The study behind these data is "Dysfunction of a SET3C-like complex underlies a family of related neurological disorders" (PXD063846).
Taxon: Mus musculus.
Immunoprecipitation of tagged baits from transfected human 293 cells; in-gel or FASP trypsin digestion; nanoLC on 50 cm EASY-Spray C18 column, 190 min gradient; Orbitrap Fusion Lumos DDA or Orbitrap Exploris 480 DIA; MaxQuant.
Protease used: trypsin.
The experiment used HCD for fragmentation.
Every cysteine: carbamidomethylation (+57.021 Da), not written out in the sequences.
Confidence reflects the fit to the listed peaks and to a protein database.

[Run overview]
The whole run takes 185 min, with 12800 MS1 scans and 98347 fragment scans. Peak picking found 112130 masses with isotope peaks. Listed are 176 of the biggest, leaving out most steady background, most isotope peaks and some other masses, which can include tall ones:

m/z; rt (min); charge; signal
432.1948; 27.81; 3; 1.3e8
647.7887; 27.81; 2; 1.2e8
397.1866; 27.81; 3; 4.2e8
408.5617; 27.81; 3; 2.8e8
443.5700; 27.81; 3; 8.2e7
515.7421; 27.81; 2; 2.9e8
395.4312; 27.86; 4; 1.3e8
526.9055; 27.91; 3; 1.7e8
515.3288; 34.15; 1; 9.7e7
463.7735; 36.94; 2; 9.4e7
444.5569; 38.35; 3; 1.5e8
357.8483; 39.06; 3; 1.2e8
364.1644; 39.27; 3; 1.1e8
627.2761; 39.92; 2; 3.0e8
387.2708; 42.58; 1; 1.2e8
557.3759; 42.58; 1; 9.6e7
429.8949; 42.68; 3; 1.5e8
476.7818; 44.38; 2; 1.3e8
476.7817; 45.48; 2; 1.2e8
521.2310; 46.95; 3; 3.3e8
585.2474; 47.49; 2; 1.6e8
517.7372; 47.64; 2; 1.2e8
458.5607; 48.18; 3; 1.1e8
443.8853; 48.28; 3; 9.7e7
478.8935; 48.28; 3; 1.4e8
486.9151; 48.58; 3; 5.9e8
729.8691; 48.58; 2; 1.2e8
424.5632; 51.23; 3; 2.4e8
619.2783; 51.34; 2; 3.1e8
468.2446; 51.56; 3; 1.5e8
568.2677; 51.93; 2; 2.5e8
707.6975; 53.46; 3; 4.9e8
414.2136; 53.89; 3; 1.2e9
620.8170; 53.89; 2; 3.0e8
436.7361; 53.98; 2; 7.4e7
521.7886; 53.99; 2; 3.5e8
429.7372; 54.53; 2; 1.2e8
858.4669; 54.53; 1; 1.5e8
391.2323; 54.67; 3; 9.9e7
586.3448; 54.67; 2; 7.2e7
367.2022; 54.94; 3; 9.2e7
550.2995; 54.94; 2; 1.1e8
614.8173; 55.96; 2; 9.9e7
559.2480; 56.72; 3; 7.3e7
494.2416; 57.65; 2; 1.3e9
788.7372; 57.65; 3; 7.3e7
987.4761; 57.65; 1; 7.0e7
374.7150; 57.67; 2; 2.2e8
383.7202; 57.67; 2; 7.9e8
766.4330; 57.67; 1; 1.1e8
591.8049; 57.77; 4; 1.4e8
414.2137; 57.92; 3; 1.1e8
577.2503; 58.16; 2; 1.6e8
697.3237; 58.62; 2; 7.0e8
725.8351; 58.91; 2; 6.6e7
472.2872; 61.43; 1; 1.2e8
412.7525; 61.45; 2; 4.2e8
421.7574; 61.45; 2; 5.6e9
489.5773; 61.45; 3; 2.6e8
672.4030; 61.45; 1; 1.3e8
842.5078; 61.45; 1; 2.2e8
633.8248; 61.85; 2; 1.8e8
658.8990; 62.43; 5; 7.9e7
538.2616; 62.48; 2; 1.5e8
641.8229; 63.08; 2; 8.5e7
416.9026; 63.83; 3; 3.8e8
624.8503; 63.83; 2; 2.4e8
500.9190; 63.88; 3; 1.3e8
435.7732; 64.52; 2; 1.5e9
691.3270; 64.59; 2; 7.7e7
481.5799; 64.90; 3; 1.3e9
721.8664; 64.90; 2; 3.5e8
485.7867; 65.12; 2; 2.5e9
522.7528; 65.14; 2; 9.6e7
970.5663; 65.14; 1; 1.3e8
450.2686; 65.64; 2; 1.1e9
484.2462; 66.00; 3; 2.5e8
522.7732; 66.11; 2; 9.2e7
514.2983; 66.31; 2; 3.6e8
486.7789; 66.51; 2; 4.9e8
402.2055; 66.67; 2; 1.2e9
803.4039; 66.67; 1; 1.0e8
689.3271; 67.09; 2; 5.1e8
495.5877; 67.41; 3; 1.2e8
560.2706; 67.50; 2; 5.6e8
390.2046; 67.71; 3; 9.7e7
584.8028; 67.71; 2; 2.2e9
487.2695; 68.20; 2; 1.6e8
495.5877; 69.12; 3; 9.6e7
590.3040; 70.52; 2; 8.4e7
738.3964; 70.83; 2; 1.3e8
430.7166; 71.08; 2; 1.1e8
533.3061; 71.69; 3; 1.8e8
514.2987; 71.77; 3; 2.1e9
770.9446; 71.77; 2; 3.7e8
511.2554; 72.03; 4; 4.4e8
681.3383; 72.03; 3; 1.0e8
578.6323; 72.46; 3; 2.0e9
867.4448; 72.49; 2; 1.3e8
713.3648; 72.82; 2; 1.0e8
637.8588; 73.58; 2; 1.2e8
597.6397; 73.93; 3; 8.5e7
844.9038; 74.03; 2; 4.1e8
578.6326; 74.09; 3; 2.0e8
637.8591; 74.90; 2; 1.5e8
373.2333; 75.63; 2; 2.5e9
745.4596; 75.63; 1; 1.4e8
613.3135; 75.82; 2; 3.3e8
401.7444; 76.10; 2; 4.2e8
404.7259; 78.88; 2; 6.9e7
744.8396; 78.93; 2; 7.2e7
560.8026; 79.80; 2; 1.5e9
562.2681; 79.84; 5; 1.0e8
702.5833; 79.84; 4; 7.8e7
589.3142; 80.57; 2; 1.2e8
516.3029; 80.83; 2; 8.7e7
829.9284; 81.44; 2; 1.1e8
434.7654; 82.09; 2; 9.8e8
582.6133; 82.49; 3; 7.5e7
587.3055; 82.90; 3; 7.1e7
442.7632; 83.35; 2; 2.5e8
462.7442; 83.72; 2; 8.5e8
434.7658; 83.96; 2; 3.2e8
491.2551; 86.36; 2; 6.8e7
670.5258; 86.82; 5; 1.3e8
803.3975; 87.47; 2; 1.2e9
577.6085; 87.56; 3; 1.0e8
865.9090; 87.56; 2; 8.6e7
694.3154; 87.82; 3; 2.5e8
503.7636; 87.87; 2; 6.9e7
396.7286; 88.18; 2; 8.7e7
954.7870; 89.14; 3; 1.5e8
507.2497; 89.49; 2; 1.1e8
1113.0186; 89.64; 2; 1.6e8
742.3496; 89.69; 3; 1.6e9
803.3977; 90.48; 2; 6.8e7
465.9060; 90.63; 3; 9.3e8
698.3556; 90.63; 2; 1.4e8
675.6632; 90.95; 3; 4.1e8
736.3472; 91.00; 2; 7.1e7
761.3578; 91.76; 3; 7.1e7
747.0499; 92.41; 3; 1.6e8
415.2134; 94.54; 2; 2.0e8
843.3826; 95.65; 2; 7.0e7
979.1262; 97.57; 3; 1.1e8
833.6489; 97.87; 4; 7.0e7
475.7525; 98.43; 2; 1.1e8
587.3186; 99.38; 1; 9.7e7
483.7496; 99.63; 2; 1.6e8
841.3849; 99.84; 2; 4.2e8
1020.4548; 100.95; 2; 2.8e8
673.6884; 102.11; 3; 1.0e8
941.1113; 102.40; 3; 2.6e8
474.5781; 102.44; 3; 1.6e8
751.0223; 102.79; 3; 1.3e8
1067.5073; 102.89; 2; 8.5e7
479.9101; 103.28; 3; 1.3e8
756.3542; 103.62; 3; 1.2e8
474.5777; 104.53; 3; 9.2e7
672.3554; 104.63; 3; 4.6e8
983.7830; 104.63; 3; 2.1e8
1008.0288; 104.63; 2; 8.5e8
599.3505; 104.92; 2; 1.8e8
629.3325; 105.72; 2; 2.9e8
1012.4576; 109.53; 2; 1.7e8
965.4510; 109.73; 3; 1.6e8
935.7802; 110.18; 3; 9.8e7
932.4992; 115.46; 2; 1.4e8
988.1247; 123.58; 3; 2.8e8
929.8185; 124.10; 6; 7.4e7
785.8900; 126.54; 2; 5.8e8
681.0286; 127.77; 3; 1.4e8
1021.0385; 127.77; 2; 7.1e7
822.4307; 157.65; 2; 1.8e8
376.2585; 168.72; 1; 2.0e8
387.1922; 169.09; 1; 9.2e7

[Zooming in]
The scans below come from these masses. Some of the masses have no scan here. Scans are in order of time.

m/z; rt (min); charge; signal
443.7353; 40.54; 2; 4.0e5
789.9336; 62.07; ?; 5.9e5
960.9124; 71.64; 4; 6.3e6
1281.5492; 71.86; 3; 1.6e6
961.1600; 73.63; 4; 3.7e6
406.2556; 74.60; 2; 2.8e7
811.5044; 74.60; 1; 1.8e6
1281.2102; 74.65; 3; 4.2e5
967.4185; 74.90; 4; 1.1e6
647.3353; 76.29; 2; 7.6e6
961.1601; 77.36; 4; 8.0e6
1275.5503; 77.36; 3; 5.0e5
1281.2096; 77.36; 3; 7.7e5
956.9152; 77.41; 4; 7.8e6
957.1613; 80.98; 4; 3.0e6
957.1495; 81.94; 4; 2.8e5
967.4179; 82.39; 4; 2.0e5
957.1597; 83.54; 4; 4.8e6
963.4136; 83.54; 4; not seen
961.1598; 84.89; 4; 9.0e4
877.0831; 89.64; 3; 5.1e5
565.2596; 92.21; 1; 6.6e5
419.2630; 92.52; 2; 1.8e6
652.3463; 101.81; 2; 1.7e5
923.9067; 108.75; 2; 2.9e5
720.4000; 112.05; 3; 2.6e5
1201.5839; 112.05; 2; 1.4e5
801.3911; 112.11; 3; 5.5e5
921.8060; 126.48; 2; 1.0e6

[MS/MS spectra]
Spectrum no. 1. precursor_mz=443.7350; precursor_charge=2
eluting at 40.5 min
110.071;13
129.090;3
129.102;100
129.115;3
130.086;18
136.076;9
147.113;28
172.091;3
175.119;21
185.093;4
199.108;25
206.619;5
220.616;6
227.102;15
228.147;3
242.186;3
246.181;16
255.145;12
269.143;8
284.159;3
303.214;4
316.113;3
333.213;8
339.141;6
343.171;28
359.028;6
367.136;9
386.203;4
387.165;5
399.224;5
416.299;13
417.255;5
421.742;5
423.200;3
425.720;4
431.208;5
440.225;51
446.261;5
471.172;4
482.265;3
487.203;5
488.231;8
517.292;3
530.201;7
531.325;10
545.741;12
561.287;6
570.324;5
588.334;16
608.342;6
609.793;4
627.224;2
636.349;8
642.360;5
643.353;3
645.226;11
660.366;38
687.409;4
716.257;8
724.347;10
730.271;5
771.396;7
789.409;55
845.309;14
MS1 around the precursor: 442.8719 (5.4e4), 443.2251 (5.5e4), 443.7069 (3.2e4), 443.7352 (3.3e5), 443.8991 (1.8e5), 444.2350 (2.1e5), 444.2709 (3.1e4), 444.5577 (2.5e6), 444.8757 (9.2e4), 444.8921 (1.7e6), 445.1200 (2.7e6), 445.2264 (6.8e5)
Best match: PEEDLKR
How sure: 99%
Marked peaks:
175.119  y1
303.214  y2
416.299  y3
531.325  y4
660.366  y5
789.409  y6
227.102  b2
471.172  b4
642.360  y5-H2O
771.396  y6-H2O
386.203  y6-H2O(2+)
199.108  a2
487.203  EEDL internal
129.115  immonium R

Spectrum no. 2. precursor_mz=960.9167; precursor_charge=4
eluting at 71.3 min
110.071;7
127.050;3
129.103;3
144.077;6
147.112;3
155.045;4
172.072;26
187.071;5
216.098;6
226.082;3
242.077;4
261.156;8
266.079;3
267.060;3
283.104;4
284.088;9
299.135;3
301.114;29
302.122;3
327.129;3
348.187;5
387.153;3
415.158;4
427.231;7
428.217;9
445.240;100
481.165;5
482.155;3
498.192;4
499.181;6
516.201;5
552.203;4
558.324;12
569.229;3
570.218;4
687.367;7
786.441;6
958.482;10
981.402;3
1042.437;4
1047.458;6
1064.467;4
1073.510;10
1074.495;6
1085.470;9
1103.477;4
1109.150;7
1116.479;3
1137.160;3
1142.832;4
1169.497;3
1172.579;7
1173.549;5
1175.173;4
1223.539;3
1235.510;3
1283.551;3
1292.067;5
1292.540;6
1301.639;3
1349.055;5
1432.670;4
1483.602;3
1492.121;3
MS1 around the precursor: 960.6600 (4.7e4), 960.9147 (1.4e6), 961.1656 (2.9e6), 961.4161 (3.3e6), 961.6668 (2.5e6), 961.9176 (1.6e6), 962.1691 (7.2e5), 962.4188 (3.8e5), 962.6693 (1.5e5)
Best match: NGENTANGEENGAHTIANNHTDM(ox)MEVDGDVEIPSNK
How sure: 80%
Lower-ranked matches: NGENTANGEENGAHTIANNHTDMM(ox)EVDGDVEIPSNK (20%)
These differ only in where the modification sits.
Marked peaks under the best match:
147.112  y1
261.156  y2
348.187  y3
445.240  y4
558.324  y5
687.367  y6
786.441  y7
958.482  y9
1073.510  y10
1172.579  y11
1432.670  y13
1116.479  y20(2+)
1223.539  y22(2+)
1292.067  y23(2+)
1047.458  y29(3+)
1085.470  y30(3+)
1109.150  y31(3+)
1142.832  y32(3+)
172.072  b2
301.114  b3
415.158  b4
516.201  b5
129.103  y1-H2O
427.231  y4-H2O
428.217  y4-NH3
1283.551  y23-NH3(2+)
155.045  b2-NH3
283.104  b3-H2O
284.088  b3-NH3
498.192  b5-H2O
499.181  b5-NH3
569.229  b6-H2O
570.218  b6-NH3
144.077  a2
187.071  GE internal
216.098  NT internal
299.135  PSN internal
387.153  VDGD internal
110.071  immonium H

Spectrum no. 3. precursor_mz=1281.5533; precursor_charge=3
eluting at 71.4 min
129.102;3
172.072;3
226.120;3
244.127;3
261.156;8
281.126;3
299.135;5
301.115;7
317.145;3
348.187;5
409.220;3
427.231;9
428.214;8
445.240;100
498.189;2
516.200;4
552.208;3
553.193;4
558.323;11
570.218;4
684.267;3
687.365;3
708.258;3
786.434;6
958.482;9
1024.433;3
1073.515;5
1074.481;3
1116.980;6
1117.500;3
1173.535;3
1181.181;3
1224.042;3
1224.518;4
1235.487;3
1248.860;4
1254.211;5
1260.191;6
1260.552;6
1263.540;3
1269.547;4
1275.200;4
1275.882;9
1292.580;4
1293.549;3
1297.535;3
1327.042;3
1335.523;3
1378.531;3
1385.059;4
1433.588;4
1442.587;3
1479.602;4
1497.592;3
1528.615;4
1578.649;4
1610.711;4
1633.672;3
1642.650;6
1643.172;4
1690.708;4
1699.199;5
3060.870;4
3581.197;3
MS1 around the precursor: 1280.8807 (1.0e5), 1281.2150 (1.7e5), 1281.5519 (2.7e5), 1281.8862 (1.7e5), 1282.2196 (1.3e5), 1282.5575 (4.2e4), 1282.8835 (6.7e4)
Best match: NGENTANGEENGAHTIANN(deam)HTDM(ox)MEVDGDVEIPSNK isolated at M+1
How sure: 75%
Lower-ranked matches: NGENTANGEENGAHTIAN(deam)NHTDM(ox)MEVDGDVEIPSNK isolated at M+1 (10%); another sequence or form (15%)
Marked peaks under the best match:
261.156  y2
348.187  y3
445.240  y4
558.323  y5
687.365  y6
786.434  y7
958.482  y9
1073.515  y10
1024.433  y18(2+)
1116.980  y20(2+)
1224.042  y22(2+)
1292.580  y23(2+)
1181.181  y33(3+)
172.072  b2
301.115  b3
516.200  b5
1335.523  b25(2+)
1385.059  b26(2+)
1442.587  b27(2+)
1528.615  b29(2+)
1642.650  b31(2+)
1699.199  b32(2+)
129.102  y1-H2O
244.127  y2-NH3
427.231  y4-H2O
428.214  y4-NH3
498.189  b5-H2O
570.218  b6-NH3
684.267  b7-NH3
1378.531  b14-NH3
1433.588  b27-H2O(2+)
1633.672  b31-H2O(2+)
1690.708  b32-NH3(2+)
1275.200  precursor-H2O(3+)
281.126  PSN-H2O internal
299.135  PSN internal

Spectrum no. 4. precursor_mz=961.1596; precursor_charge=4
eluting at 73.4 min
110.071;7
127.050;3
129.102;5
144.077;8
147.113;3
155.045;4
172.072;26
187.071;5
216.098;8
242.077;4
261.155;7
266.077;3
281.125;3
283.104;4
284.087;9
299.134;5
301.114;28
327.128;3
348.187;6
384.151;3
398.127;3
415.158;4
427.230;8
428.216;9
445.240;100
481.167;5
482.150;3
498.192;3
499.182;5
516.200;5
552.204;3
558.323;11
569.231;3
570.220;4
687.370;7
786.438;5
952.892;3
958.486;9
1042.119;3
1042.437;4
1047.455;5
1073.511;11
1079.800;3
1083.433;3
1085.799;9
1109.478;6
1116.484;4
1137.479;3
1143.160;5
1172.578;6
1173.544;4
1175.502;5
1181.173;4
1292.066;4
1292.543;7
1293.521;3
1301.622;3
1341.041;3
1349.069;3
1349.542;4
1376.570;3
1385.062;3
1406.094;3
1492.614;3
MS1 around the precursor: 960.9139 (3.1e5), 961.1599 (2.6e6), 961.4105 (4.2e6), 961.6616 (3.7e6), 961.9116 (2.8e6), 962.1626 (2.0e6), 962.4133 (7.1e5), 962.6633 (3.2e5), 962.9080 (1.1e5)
Best match: NGENTANGEEN(deam)GAHTIANNHTDM(ox)MEVDGDVEIPSNK
How sure: 35%
Lower-ranked matches: NGENTAN(deam)GEENGAHTIANNHTDM(ox)MEVDGDVEIPSNK (30%); NGENTAN(deam)GEENGAHTIANNHTDMM(ox)EVDGDVEIPSNK (25%)
These differ only in where the modification sits.
Marked peaks under the best match:
147.113  y1
261.155  y2
348.187  y3
445.240  y4
558.323  y5
687.370  y6
786.438  y7
958.486  y9
1073.511  y10
1172.578  y11
1301.622  y12
1116.484  y20(2+)
1292.066  y23(2+)
1085.799  y30(3+)
1109.478  y31(3+)
1143.160  y32(3+)
1181.173  y33(3+)
172.072  b2
301.114  b3
415.158  b4
516.200  b5
1385.062  b26(2+)
129.102  y1-H2O
427.230  y4-H2O
428.216  y4-NH3
155.045  b2-NH3
283.104  b3-H2O
284.087  b3-NH3
398.127  b4-NH3
498.192  b5-H2O
499.182  b5-NH3
569.231  b6-H2O
570.220  b6-NH3
144.077  a2
187.071  GE internal
216.098  NT internal
281.125  PSN-H2O internal
299.134  PSN internal
110.071  immonium H

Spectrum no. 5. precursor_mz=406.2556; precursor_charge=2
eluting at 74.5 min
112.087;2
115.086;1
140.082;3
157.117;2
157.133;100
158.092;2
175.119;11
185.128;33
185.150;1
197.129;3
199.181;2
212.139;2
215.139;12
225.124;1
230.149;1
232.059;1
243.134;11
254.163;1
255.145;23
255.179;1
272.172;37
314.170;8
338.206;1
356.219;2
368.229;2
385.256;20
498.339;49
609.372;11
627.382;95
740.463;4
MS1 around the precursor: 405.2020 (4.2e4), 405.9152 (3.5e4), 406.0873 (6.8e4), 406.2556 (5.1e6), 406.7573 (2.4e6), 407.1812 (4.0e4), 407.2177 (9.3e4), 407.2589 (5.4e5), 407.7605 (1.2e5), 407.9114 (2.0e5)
Best match: ALEIIPR
How sure: 99%
Marked peaks:
175.119  y1
272.172  y2
385.256  y3
498.339  y4
627.382  y5
740.463  y6
185.128  b2
314.170  b3
158.092  y1-NH3
254.163  y2-H2O
255.145  y2-NH3
368.229  y3-NH3
609.372  y5-H2O
157.133  a2
215.139  LE-CO internal
225.124  LE-H2O internal
243.134  LE internal
338.206  LEI-H2O internal
356.219  LEI internal
112.087  immonium R-NH3

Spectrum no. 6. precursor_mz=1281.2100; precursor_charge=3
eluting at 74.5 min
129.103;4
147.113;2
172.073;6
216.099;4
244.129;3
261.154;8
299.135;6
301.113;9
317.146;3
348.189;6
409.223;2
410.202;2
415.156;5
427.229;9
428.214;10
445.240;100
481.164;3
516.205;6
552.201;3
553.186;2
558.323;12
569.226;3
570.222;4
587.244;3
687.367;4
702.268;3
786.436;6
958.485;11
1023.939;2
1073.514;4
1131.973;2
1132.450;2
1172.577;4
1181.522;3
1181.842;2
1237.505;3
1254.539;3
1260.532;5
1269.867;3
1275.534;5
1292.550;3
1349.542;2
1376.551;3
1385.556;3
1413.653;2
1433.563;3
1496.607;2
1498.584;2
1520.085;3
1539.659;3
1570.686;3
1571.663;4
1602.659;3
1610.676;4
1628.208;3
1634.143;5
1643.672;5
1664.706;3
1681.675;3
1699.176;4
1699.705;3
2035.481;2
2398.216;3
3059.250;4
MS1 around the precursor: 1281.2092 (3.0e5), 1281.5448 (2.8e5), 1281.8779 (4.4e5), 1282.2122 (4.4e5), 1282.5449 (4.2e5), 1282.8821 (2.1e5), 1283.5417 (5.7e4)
Best match: NGENTAN(deam)GEENGAHTIANNHTDM(ox)MEVDGDVEIPSNK
How sure: 50%
Lower-ranked matches: NGENTAN(deam)GEENGAHTIANNHTDMM(ox)EVDGDVEIPSNK (45%)
These differ only in where the modification sits.
Marked peaks under the best match:
147.113  y1
261.154  y2
348.189  y3
445.240  y4
558.323  y5
687.367  y6
786.436  y7
958.485  y9
1073.514  y10
1172.577  y11
1570.686  y29(2+)
1628.208  y30(2+)
172.073  b2
301.113  b3
415.156  b4
516.205  b5
587.244  b6
702.268  b7
1610.676  b16
1681.675  b17
1023.939  b20(2+)
1131.973  b22(2+)
1699.176  b32(2+)
129.103  y1-H2O
244.129  y2-NH3
427.229  y4-H2O
428.214  y4-NH3
569.226  b6-H2O
570.222  b6-NH3
1664.706  b17-NH3
1376.551  b26-NH3(2+)
1433.563  b27-H2O(2+)
1520.085  b29-NH3(2+)
1634.143  b31-NH3(2+)
1275.534  precursor-NH3(3+)
216.099  NT internal
299.135  PSN internal

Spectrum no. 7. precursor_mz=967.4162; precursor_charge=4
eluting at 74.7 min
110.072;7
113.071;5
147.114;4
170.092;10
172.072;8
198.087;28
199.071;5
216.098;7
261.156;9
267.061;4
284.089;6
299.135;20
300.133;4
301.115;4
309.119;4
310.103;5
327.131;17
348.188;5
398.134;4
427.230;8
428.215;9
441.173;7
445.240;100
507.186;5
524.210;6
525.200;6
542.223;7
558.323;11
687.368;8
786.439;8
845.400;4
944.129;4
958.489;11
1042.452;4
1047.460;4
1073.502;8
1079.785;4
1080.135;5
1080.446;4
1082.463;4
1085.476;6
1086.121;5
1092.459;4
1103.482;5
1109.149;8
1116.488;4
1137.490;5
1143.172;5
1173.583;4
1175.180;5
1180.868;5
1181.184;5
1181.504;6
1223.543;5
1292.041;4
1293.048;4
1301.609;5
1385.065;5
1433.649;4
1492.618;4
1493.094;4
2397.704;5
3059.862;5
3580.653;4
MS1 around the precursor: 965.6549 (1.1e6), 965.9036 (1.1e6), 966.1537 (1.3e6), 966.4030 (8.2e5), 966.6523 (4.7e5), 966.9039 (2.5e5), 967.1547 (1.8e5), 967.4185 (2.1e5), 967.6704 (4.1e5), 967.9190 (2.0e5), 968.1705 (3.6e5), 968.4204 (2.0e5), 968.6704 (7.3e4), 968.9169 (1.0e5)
Best match: (+26)-NGENTANGEENGAHTIANNHTDMM(ox)EVDGDVEIPSNK
How sure: 45%
Lower-ranked matches: (+26)-NGENTANGEENGAHTIANNHTDM(ox)MEVDGDVEIPSNK (40%); another sequence or form (15%)
These differ only in where the modification sits.
Marked peaks under the best match:
147.114  y1
261.156  y2
348.188  y3
445.240  y4
558.323  y5
687.368  y6
786.439  y7
958.489  y9
1073.502  y10
1301.609  y12
1116.488  y20(2+)
1223.543  y22(2+)
1047.460  y29(3+)
1085.476  y30(3+)
1109.149  y31(3+)
1180.868  y33(3+)
198.087  b2
327.131  b3
441.173  b4
542.223  b5
427.230  y4-H2O
428.215  y4-NH3
309.119  b3-H2O
310.103  b3-NH3
524.210  b5-H2O
525.200  b5-NH3
113.071  a1
170.092  a2
299.135  a3
172.072  NG internal
216.098  NT internal
300.133  ANN internal
301.115  GEN internal
110.072  immonium H

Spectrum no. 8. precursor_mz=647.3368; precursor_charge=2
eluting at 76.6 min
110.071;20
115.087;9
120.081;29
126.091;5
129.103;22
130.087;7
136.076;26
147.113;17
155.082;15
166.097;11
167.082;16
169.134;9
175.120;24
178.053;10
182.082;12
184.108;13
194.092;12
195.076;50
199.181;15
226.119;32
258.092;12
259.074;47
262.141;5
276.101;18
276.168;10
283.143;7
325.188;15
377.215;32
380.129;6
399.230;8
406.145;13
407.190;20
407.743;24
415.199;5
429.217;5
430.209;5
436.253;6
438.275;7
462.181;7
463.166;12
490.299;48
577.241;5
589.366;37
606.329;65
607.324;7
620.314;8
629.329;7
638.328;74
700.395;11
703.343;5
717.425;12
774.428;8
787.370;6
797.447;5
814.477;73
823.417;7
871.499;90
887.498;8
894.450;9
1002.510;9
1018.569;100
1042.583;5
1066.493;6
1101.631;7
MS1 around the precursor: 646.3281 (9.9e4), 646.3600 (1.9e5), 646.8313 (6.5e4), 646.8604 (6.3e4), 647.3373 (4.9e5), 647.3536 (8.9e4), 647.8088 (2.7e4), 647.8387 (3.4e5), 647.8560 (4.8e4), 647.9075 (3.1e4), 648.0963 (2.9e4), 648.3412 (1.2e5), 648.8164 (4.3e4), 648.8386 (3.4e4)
Best match: QM(ox)FGPQVLTTR
How sure: 99%
Marked peaks:
175.120  y1
276.168  y2
377.215  y3
490.299  y4
589.366  y5
717.425  y6
814.477  y7
407.743  y7(2+)
871.499  y8
436.253  y8(2+)
1018.569  y9
276.101  b2
577.241  b5
700.395  y6-NH3
797.447  y7-NH3
399.230  y7-NH3(2+)
258.092  b2-H2O
259.074  b2-NH3
406.145  b3-NH3
462.181  b4-H2O
463.166  b4-NH3
638.328  precursor-H2O(2+)
155.082  GP internal
226.119  PQ internal
283.143  GPQ internal
325.188  PQV internal
430.209  FGPQ internal
120.081  immonium F

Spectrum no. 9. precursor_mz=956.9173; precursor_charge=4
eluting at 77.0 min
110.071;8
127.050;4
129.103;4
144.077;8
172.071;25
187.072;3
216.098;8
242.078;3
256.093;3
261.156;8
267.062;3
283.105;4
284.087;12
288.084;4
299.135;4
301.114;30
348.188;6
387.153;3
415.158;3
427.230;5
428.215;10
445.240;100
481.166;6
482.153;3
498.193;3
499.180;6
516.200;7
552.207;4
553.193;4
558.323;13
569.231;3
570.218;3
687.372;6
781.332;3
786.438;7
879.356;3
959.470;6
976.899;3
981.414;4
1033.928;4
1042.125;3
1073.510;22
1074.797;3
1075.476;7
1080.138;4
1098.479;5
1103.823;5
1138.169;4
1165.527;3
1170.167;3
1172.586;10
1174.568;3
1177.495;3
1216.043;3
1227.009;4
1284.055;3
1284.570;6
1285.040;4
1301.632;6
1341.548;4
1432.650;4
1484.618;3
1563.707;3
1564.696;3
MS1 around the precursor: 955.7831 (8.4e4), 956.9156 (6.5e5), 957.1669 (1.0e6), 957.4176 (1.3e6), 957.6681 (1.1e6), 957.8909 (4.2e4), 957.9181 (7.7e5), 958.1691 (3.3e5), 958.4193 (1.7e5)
Best match: NGENTANGEENGAHTIANNHTDMMEVDGDVEIPSNK
How sure: 99%
Marked peaks:
261.156  y2
348.188  y3
445.240  y4
558.323  y5
687.372  y6
786.438  y7
1073.510  y10
1172.586  y11
1301.632  y12
1432.650  y13
1563.707  y14
1042.125  y29(3+)
1080.138  y30(3+)
1103.823  y31(3+)
172.071  b2
301.114  b3
415.158  b4
516.200  b5
129.103  y1-H2O
427.230  y4-H2O
428.215  y4-NH3
283.105  b3-H2O
284.087  b3-NH3
498.193  b5-H2O
499.180  b5-NH3
569.231  b6-H2O
570.218  b6-NH3
144.077  a2
187.072  GE internal
216.098  NT internal
288.084  DGD internal
299.135  PSN internal
387.153  VDGD internal
110.071  immonium H

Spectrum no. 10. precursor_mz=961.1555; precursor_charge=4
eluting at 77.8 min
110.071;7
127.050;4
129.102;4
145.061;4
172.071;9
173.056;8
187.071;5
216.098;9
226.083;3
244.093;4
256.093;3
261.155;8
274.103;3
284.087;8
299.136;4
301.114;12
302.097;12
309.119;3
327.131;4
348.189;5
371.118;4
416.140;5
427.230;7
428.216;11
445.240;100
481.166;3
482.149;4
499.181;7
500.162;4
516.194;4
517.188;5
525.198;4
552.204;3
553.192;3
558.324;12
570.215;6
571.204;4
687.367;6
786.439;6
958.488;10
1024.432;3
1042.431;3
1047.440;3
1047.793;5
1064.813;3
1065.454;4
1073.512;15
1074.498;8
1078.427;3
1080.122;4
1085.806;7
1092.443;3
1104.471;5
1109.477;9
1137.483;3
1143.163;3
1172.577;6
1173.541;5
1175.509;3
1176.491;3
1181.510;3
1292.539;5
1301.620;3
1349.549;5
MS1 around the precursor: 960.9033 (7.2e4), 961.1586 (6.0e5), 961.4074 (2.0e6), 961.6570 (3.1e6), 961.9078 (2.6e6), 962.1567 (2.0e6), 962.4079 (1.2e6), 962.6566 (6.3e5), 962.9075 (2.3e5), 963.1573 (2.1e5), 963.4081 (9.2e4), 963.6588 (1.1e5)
Relative to scan 9, the neutral mass is about 16.95 Da heavier. Recurring here: scan 9's y3, y4, y5, y6, y7, y10, y11 and y12.
Best match: N(deam)GENTANGEENGAHTIANNHTDM(ox)MEVDGDVEIPSNK
How sure: 85%
Lower-ranked matches: another sequence or form (15%)
Marked peaks:
261.155  y2
348.189  y3
445.240  y4
558.324  y5
687.367  y6
786.439  y7
958.488  y9
1073.512  y10
1172.577  y11
1301.620  y12
173.056  b2
302.097  b3
416.140  b4
517.188  b5
129.102  y1-H2O
427.230  y4-H2O
428.216  y4-NH3
284.087  b3-H2O
499.181  b5-H2O
500.162  b5-NH3
570.215  b6-H2O
571.204  b6-NH3
1065.454  b21-H2O(2+)
145.061  a2
274.103  a3
172.071  NG internal
187.071  GE internal
216.098  NT internal
226.083  EN-H2O internal
244.093  EN internal
299.136  PSN internal
301.114  GEN internal
110.071  immonium H

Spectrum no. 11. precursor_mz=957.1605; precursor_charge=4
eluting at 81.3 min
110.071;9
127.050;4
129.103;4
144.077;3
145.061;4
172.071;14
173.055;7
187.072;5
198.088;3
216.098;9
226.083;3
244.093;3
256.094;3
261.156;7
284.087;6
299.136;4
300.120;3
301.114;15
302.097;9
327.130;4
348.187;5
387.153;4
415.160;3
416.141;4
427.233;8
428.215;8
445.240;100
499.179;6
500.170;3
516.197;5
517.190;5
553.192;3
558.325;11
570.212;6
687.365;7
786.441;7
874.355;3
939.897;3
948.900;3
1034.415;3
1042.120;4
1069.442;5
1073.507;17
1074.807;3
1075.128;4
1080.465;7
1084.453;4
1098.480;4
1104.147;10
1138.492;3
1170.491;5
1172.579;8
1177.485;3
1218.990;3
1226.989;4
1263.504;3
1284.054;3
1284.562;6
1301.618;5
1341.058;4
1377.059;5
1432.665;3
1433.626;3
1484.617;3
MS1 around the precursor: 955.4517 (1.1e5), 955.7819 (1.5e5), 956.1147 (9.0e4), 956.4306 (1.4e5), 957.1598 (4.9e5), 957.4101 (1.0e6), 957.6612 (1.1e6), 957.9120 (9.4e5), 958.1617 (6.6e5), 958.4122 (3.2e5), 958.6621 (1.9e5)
Against scan 9, this peptide measures about 0.97 Da heavier. Recurring here: scan 9's y5, y6, y7, y10, y11, y12, y13 and y29(3+). Moved by the same mass: that scan's b4 to 416.141.
Best match: N(deam)GENTANGEENGAHTIANNHTDMMEVDGDVEIPSNK
How sure: 75%
Lower-ranked matches: NGEN(deam)TANGEENGAHTIANNHTDMMEVDGDVEIPSNK (5%); another sequence or form (20%)
These differ only in where the modification sits.
Marked peaks under the best match:
261.156  y2
348.187  y3
445.240  y4
558.325  y5
687.365  y6
786.441  y7
1073.507  y10
1172.579  y11
1301.618  y12
1432.665  y13
1042.120  y29(3+)
173.055  b2
302.097  b3
416.141  b4
517.190  b5
1377.059  b26(2+)
129.103  y1-H2O
427.233  y4-H2O
428.215  y4-NH3
284.087  b3-H2O
499.179  b5-H2O
570.212  b6-H2O
145.061  a2
144.077  NG-CO internal
172.071  NG internal
187.072  GE internal
198.088  NT-H2O internal
216.098  NT internal
226.083  EN-H2O internal
244.093  EN internal
299.136  PSN internal
301.114  GEN internal
387.153  VDGD internal
110.071  immonium H

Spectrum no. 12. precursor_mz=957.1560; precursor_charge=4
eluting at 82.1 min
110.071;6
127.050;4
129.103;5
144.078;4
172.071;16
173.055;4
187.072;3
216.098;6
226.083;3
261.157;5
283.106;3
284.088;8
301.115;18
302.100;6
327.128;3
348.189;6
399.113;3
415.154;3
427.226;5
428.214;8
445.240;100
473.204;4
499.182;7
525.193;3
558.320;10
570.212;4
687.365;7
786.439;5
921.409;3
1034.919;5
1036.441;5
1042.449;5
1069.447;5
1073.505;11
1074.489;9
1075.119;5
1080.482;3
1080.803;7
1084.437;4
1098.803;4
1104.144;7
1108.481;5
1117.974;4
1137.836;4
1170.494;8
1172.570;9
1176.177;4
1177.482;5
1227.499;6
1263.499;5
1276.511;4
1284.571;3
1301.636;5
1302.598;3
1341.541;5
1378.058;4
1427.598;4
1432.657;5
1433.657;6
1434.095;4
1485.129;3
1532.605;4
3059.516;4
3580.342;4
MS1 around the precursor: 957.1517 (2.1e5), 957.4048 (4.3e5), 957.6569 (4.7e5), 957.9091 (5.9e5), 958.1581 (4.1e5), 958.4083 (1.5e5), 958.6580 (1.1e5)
Best match: NGENTANGEEN(deam)GAHTIANNHTDMMEVDGDVEIPSNK
How sure: 30%
Lower-ranked matches: NGENTAN(deam)GEENGAHTIANNHTDMMEVDGDVEIPSNK (25%); NGEN(deam)TANGEENGAHTIANNHTDMMEVDGDVEIPSNK (5%); N(deam)GENTANGEENGAHTIANNHTDMMEVDGDVEIPSNK (5%); another sequence or form (35%)
These differ only in where the modification sits.
Marked peaks under the best match:
261.157  y2
348.189  y3
445.240  y4
558.320  y5
687.365  y6
786.439  y7
1073.505  y10
1172.570  y11
1301.636  y12
1432.657  y13
1108.481  y20(2+)
1042.449  y29(3+)
1080.482  y30(3+)
1104.144  y31(3+)
1137.836  y32(3+)
172.071  b2
301.115  b3
415.154  b4
129.103  y1-H2O
427.226  y4-H2O
428.214  y4-NH3
1284.571  y12-NH3
283.106  b3-H2O
284.088  b3-NH3
499.182  b5-NH3
570.212  b6-NH3
144.078  a2
173.055  N(deam)G internal
187.072  GE internal
216.098  NT internal
302.100  EN(deam)G internal
110.071  immonium H
1433.657  y13 13C

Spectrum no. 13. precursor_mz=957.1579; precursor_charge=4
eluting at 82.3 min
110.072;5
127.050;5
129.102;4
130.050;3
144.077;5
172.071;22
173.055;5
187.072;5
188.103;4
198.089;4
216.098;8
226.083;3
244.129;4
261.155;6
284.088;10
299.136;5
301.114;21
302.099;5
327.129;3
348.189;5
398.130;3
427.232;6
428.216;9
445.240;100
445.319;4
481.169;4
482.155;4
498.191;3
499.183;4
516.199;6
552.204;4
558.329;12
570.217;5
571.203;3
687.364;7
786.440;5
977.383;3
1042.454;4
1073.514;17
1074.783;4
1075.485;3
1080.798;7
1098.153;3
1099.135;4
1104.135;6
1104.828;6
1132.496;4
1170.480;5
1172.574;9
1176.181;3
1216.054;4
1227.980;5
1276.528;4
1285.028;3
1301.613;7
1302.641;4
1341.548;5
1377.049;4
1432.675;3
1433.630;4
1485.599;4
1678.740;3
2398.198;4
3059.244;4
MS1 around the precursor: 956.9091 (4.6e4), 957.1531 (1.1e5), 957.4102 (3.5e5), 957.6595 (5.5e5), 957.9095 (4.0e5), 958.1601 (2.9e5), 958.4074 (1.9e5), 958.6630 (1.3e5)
Best match: NGENTANGEEN(deam)GAHTIANNHTDMMEVDGDVEIPSNK
How sure: 30%
Lower-ranked matches: NGENTAN(deam)GEENGAHTIANNHTDMMEVDGDVEIPSNK (20%); NGENTANGEENGAHTIANN(deam)HTDMMEVDGDVEIPSNK (15%); NGENTANGEENGAHTIAN(deam)NHTDMMEVDGDVEIPSNK (15%); another sequence or form (20%)
These differ only in where the modification sits.
Marked peaks under the best match:
261.155  y2
348.189  y3
445.240  y4
558.329  y5
687.364  y6
786.440  y7
1073.514  y10
1172.574  y11
1301.613  y12
1432.675  y13
1678.740  y15
1042.454  y29(3+)
1104.135  y31(3+)
172.071  b2
301.114  b3
516.199  b5
1377.049  b26(2+)
129.102  y1-H2O
244.129  y2-NH3
427.232  y4-H2O
428.216  y4-NH3
284.088  b3-NH3
398.130  b4-NH3
498.191  b5-H2O
499.183  b5-NH3
570.217  b6-NH3
144.077  a2
173.055  N(deam)G internal
187.072  GE internal
188.103  NT-CO internal
198.089  NT-H2O internal
216.098  NT internal
299.136  PSN internal
302.099  EN(deam)G internal
110.072  immonium H

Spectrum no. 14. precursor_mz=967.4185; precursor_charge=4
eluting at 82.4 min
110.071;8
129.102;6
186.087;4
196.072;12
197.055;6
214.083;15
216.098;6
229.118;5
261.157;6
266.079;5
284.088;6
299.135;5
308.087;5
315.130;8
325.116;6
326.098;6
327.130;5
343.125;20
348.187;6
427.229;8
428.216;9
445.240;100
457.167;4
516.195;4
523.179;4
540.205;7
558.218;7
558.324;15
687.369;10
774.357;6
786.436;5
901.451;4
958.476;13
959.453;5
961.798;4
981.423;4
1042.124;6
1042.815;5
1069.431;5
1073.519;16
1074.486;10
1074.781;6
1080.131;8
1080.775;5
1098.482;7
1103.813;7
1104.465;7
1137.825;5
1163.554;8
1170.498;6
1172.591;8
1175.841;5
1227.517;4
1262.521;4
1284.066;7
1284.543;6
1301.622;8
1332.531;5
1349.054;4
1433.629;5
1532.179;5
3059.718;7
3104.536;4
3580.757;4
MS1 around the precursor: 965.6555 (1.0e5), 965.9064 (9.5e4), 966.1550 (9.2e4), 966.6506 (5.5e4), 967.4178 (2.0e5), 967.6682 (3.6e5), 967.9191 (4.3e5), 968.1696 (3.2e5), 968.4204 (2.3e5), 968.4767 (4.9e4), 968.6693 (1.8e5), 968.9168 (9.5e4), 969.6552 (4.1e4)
Against scan 9, the neutral mass is about 42.00 Da heavier. Recurring here: that scan's y6, y7, y10, y11, y12, y29(3+), y30(3+) and y31(3+). Moved by the same mass: that scan's b2 to 214.083, b3 to 343.125, b4 to 457.167, b5 to 558.218.
Best match: (ac)-NGENTANGEENGAHTIANNHTDMMEVDGDVEIPSNK
How sure: 85%
Lower-ranked matches: another sequence or form (15%)
Marked peaks:
261.157  y2
348.187  y3
445.240  y4
558.324  y5
687.369  y6
786.436  y7
901.451  y8
958.476  y9
1073.519  y10
1172.591  y11
1301.622  y12
1284.066  y23(2+)
1042.124  y29(3+)
1080.131  y30(3+)
1103.813  y31(3+)
214.083  b2
343.125  b3
457.167  b4
558.218  b5
129.102  y1-H2O
427.229  y4-H2O
428.216  y4-NH3
196.072  b2-H2O
197.055  b2-NH3
325.116  b3-H2O
326.098  b3-NH3
540.205  b5-H2O
186.087  a2
315.130  a3
216.098  NT internal
229.118  EV internal
299.135  PSN internal
110.071  immonium H

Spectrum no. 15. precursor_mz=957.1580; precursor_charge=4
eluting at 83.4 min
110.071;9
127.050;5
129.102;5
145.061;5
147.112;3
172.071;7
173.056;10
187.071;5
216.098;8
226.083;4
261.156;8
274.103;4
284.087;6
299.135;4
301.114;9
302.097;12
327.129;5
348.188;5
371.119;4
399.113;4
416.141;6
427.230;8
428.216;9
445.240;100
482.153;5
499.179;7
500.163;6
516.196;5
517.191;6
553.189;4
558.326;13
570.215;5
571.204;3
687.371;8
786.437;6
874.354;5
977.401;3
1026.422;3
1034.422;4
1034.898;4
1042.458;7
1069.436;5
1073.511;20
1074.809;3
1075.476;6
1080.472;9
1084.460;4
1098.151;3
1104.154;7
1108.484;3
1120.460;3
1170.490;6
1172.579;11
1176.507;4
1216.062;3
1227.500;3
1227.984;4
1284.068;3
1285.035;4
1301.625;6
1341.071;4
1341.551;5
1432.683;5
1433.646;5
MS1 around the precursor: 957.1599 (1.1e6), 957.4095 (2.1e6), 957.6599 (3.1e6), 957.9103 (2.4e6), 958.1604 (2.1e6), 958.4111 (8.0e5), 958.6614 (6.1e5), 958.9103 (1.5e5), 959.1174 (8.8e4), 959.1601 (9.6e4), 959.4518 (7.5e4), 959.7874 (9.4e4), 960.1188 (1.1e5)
Against scan 9, this peptide measures about 0.96 Da heavier. Recurring here: that scan's y3, y4, y5, y6, y7, y10, y11 and y12.
Best match: N(deam)GENTANGEENGAHTIANNHTDMMEVDGDVEIPSNK
How sure: 80%
Lower-ranked matches: another sequence or form (20%)
Marked peaks:
147.112  y1
261.156  y2
348.188  y3
445.240  y4
558.326  y5
687.371  y6
786.437  y7
1073.511  y10
1172.579  y11
1301.625  y12
1108.484  y20(2+)
1284.068  y23(2+)
173.056  b2
302.097  b3
416.141  b4
517.191  b5
129.102  y1-H2O
427.230  y4-H2O
428.216  y4-NH3
284.087  b3-H2O
399.113  b4-NH3
499.179  b5-H2O
500.163  b5-NH3
570.215  b6-H2O
571.204  b6-NH3
145.061  a2
274.103  a3
172.071  NG internal
187.071  GE internal
216.098  NT internal
299.135  PSN internal
301.114  GEN internal
110.071  immonium H

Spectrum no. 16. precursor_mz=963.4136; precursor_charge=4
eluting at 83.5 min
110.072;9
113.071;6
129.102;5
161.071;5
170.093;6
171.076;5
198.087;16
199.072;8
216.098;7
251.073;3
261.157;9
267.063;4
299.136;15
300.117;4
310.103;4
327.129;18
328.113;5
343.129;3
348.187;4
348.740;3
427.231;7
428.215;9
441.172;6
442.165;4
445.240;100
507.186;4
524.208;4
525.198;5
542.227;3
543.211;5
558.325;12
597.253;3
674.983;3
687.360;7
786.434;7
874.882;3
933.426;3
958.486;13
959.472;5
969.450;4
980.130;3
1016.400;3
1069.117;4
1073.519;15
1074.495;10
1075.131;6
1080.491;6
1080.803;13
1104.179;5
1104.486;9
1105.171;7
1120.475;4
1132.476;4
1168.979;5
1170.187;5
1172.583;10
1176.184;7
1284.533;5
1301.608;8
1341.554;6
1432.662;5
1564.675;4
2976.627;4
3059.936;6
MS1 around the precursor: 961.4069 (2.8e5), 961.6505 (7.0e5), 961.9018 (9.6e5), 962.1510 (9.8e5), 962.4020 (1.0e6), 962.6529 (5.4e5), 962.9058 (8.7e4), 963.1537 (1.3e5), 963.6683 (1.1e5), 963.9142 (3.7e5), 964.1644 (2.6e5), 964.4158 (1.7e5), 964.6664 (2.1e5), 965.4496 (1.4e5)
Best match: (+26)-NGENTANGEENGAHTIANNHTDMMEVDGDVEIPSNK
How sure: 40%
Lower-ranked matches: another sequence or form (60%)
Marked peaks:
261.157  y2
348.187  y3
445.240  y4
558.325  y5
687.360  y6
786.434  y7
958.486  y9
1073.519  y10
1172.583  y11
1301.608  y12
1432.662  y13
198.087  b2
327.129  b3
441.172  b4
542.227  b5
129.102  y1-H2O
427.231  y4-H2O
428.215  y4-NH3
310.103  b3-NH3
524.208  b5-H2O
525.198  b5-NH3
113.071  a1
170.093  a2
299.136  a3
216.098  NT internal
110.072  immonium H

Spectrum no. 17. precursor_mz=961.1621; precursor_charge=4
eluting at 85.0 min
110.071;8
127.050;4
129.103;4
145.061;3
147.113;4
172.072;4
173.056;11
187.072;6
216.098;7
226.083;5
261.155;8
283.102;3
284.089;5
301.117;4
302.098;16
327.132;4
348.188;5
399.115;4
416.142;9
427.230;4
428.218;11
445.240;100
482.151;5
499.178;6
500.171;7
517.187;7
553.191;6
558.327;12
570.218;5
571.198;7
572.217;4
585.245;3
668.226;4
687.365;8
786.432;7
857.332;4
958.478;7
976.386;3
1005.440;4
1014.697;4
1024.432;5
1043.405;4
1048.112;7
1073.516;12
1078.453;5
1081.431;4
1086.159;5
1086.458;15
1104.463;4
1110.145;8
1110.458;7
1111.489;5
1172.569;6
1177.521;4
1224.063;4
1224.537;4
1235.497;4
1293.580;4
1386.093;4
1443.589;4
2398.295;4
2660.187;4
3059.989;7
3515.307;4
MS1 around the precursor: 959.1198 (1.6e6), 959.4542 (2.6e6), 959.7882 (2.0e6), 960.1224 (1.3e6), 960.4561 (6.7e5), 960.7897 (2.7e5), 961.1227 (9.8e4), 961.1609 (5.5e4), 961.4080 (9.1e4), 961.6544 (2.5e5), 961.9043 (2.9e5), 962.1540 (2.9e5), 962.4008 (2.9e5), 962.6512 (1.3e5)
Best match: N(deam)GENTANGEENGAHTIANNHTDM(ox)MEVDGDVEIPSNK
How sure: 40%
Lower-ranked matches: N(deam)GENTANGEENGAHTIANNHTDMM(ox)EVDGDVEIPSNK (35%); NGEN(deam)TANGEENGAHTIANNHTDM(ox)MEVDGDVEIPSNK (5%); another sequence or form (20%)
These differ only in where the modification sits.
Marked peaks under the best match:
147.113  y1
261.155  y2
348.188  y3
445.240  y4
558.327  y5
687.365  y6
786.432  y7
958.478  y9
1073.516  y10
1172.569  y11
173.056  b2
302.098  b3
416.142  b4
517.187  b5
129.103  y1-H2O
427.230  y4-H2O
428.218  y4-NH3
284.089  b3-H2O
399.115  b4-NH3
499.178  b5-H2O
500.171  b5-NH3
570.218  b6-H2O
571.198  b6-NH3
145.061  a2
172.072  NG internal
187.072  GE internal
216.098  NT internal
110.071  immonium H

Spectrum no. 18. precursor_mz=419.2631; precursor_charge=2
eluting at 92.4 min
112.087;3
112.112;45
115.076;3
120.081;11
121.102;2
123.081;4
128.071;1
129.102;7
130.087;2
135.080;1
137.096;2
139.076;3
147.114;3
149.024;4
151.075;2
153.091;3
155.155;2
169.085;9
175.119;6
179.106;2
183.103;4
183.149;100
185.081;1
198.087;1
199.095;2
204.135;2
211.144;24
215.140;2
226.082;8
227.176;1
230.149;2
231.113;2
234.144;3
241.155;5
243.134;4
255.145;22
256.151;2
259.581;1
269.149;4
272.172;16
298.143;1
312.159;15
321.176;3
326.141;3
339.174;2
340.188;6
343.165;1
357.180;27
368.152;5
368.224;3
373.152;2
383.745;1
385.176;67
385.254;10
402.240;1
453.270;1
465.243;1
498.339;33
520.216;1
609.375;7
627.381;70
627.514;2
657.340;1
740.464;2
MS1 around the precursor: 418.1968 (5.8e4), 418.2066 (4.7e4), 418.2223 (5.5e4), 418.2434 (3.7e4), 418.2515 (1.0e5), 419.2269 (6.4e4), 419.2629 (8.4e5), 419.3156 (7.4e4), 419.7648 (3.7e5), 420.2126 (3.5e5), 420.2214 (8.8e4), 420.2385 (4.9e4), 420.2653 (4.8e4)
Relative to scan 5, this peptide measures about 26.01 Da heavier. Recurring here: scan 5's y1, y2, y3, y4, y5 and y6. Moved by the same mass: that scan's b2 to 211.144, b3 to 340.188.
Best match: (+26)-ALEIIPR
How sure: 85%
Lower-ranked matches: another sequence or form (15%)
Marked peaks:
175.119  y1
272.172  y2
385.254  y3
498.339  y4
627.381  y5
740.464  y6
211.144  b2
340.188  b3
453.270  b4
255.145  y2-NH3
609.375  y5-H2O
183.149  a2
215.140  LE-CO internal
227.176  II internal
243.134  LE internal
112.087  immonium R-NH3

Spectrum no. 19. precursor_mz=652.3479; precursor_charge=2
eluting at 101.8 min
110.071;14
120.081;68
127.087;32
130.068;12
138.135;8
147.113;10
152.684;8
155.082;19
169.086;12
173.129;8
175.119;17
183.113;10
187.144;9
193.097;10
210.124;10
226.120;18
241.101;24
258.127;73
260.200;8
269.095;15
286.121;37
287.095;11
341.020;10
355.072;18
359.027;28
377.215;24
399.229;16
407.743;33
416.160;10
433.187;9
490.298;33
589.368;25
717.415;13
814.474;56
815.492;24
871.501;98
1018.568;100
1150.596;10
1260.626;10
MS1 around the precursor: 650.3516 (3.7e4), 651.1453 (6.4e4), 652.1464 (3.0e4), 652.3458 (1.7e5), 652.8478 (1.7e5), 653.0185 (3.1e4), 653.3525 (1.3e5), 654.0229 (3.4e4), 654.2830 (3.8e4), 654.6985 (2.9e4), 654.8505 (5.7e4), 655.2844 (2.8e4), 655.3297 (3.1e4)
Relative to scan 8, the neutral mass is about 10.02 Da heavier. The peaks in common include that scan's y3, y4, y5, y6, y7, y7(2+), y8 and y9. Shifted by that mass: that scan's b2 to 286.121.
Best match: (+26)-QMFGPQVLTTR
How sure: 85%
Lower-ranked matches: another sequence or form (15%)
Marked peaks:
175.119  y1
377.215  y3
490.298  y4
589.368  y5
717.415  y6
814.474  y7
407.743  y7(2+)
871.501  y8
1018.568  y9
155.082  b1
286.121  b2
433.187  b3
399.229  y7-NH3(2+)
269.095  b2-NH3
416.160  b3-NH3
127.087  a1
258.127  a2
226.120  PQ internal
120.081  immonium F

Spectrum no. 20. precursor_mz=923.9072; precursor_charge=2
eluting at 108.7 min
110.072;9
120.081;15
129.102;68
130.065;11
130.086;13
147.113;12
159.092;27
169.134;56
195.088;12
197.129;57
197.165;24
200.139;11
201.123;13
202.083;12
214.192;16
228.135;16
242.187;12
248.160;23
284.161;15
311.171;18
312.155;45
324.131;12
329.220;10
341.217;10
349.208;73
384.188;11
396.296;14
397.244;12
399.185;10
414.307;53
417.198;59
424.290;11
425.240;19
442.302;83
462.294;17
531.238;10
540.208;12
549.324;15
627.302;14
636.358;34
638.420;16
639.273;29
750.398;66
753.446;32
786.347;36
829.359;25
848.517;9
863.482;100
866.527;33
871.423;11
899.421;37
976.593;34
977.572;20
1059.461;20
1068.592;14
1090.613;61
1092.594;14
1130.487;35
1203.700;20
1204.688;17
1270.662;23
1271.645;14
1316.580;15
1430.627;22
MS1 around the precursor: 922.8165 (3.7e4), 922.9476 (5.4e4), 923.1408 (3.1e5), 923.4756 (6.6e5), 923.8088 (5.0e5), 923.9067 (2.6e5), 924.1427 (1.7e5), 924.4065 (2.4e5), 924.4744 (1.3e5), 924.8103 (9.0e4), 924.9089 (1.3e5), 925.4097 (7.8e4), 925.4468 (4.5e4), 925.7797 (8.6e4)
Best match: GHESEVFICAWNPVSD
How sure: 99%
Marked peaks:
417.198  y4
531.238  y5
195.088  b2
324.131  b3
540.208  b5
639.273  b6
786.347  b7
899.421  b8
1059.461  b9
1130.487  b10
1316.580  b11
1430.627  b12
399.185  y4-H2O
284.161  PVS internal
311.171  NPV internal
110.072  immonium H
120.081  immonium F
159.092  immonium W

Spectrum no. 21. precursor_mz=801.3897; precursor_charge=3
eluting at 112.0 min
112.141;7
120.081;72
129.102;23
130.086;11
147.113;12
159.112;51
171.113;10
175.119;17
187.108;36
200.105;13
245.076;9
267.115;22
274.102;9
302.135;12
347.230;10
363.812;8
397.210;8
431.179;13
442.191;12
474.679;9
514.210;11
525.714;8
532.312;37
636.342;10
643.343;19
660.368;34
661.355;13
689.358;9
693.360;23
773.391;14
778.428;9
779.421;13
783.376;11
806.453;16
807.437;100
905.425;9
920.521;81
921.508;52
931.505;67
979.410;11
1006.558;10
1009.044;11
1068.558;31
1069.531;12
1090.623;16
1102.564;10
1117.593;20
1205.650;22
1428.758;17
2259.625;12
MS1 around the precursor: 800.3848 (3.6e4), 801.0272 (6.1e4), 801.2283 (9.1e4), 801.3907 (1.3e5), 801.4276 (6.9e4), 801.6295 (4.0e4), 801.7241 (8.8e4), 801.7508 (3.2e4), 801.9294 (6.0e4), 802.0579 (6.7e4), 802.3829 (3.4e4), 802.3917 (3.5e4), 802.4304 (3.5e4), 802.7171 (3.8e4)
Best match: SVDETTQAM(ox)AFDGIIFQGQSLK
How sure: 99%
Marked peaks:
147.113  y1
347.230  y3
532.312  y5
660.368  y6
807.437  y7
920.521  y8
1090.623  y10
1205.650  y11
187.108  b2
302.135  b3
431.179  b4
979.410  b9
129.102  y1-H2O
130.086  y1-NH3
643.343  y6-NH3
514.210  b5-H2O
159.112  a2
171.113  GI internal
200.105  QA internal
245.076  DE internal
120.081  immonium F

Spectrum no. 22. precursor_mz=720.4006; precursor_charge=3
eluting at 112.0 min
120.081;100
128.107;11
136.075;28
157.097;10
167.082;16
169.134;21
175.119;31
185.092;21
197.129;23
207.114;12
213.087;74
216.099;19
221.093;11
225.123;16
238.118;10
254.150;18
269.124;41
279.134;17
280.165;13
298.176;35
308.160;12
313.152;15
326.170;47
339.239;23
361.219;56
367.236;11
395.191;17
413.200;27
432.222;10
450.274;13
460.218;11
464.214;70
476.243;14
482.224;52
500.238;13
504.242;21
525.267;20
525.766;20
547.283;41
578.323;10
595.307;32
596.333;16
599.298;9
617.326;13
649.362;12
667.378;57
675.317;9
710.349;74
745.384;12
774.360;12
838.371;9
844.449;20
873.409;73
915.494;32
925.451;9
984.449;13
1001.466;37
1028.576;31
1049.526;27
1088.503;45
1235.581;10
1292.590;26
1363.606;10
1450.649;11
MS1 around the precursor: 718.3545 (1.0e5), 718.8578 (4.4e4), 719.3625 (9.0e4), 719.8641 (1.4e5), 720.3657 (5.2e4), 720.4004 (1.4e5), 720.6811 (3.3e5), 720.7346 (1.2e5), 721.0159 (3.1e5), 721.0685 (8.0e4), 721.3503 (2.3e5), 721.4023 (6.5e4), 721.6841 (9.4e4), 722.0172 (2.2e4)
Best match: (+26)-LGGLTQAPGNPVLAVQINQDK
How sure: 90%
Marked peaks:
504.242  y4
617.326  y5
745.384  y6
844.449  y7
915.494  y8
1028.576  y9
197.129  b2
254.150  b3
367.236  b4
667.378  b7
450.274  b5-H2O
649.362  b7-H2O
169.134  a2
339.239  a4

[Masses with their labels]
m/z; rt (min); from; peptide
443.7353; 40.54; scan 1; PEEDLKR
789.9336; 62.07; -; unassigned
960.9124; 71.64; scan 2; NGENTANGEENGAHTIANNHTDM(ox)MEVDGDVEIPSNK (site uncertain)
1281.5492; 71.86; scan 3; NGENTANGEENGAHTIANN(deam)HTDM(ox)MEVDGDVEIPSNK isolated at M+1 (uncertain)
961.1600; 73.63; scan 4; NGENTANGEEN(deam)GAHTIANNHTDM(ox)MEVDGDVEIPSNK (site uncertain)
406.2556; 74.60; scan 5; ALEIIPR
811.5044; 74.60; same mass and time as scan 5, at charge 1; ALEIIPR
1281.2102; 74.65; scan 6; NGENTAN(deam)GEENGAHTIANNHTDM(ox)MEVDGDVEIPSNK (site uncertain)
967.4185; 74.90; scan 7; (+26)-NGENTANGEENGAHTIANNHTDMM(ox)EVDGDVEIPSNK (site uncertain)
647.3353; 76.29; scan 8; QM(ox)FGPQVLTTR
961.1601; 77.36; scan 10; N(deam)GENTANGEENGAHTIANNHTDM(ox)MEVDGDVEIPSNK
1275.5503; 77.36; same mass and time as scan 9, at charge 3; NGENTANGEENGAHTIANNHTDMMEVDGDVEIPSNK
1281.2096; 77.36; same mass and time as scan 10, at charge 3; N(deam)GENTANGEENGAHTIANNHTDM(ox)MEVDGDVEIPSNK
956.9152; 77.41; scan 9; NGENTANGEENGAHTIANNHTDMMEVDGDVEIPSNK
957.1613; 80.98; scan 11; N(deam)GENTANGEENGAHTIANNHTDMMEVDGDVEIPSNK (uncertain)
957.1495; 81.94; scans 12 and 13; NGENTANGEEN(deam)GAHTIANNHTDMMEVDGDVEIPSNK (only a guess)
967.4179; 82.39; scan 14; (ac)-NGENTANGEENGAHTIANNHTDMMEVDGDVEIPSNK
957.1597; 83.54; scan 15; N(deam)GENTANGEENGAHTIANNHTDMMEVDGDVEIPSNK (uncertain)
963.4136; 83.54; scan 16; (+26)-NGENTANGEENGAHTIANNHTDMMEVDGDVEIPSNK (only a guess)
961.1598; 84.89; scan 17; N(deam)GENTANGEENGAHTIANNHTDM(ox)MEVDGDVEIPSNK (only a guess)
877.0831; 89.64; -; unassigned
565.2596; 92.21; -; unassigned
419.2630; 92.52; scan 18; (+26)-ALEIIPR
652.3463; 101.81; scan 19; (+26)-QMFGPQVLTTR
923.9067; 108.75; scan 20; GHESEVFICAWNPVSD
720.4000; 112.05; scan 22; (+26)-LGGLTQAPGNPVLAVQINQDK
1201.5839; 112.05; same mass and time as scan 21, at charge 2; SVDETTQAM(ox)AFDGIIFQGQSLK
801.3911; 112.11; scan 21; SVDETTQAM(ox)AFDGIIFQGQSLK
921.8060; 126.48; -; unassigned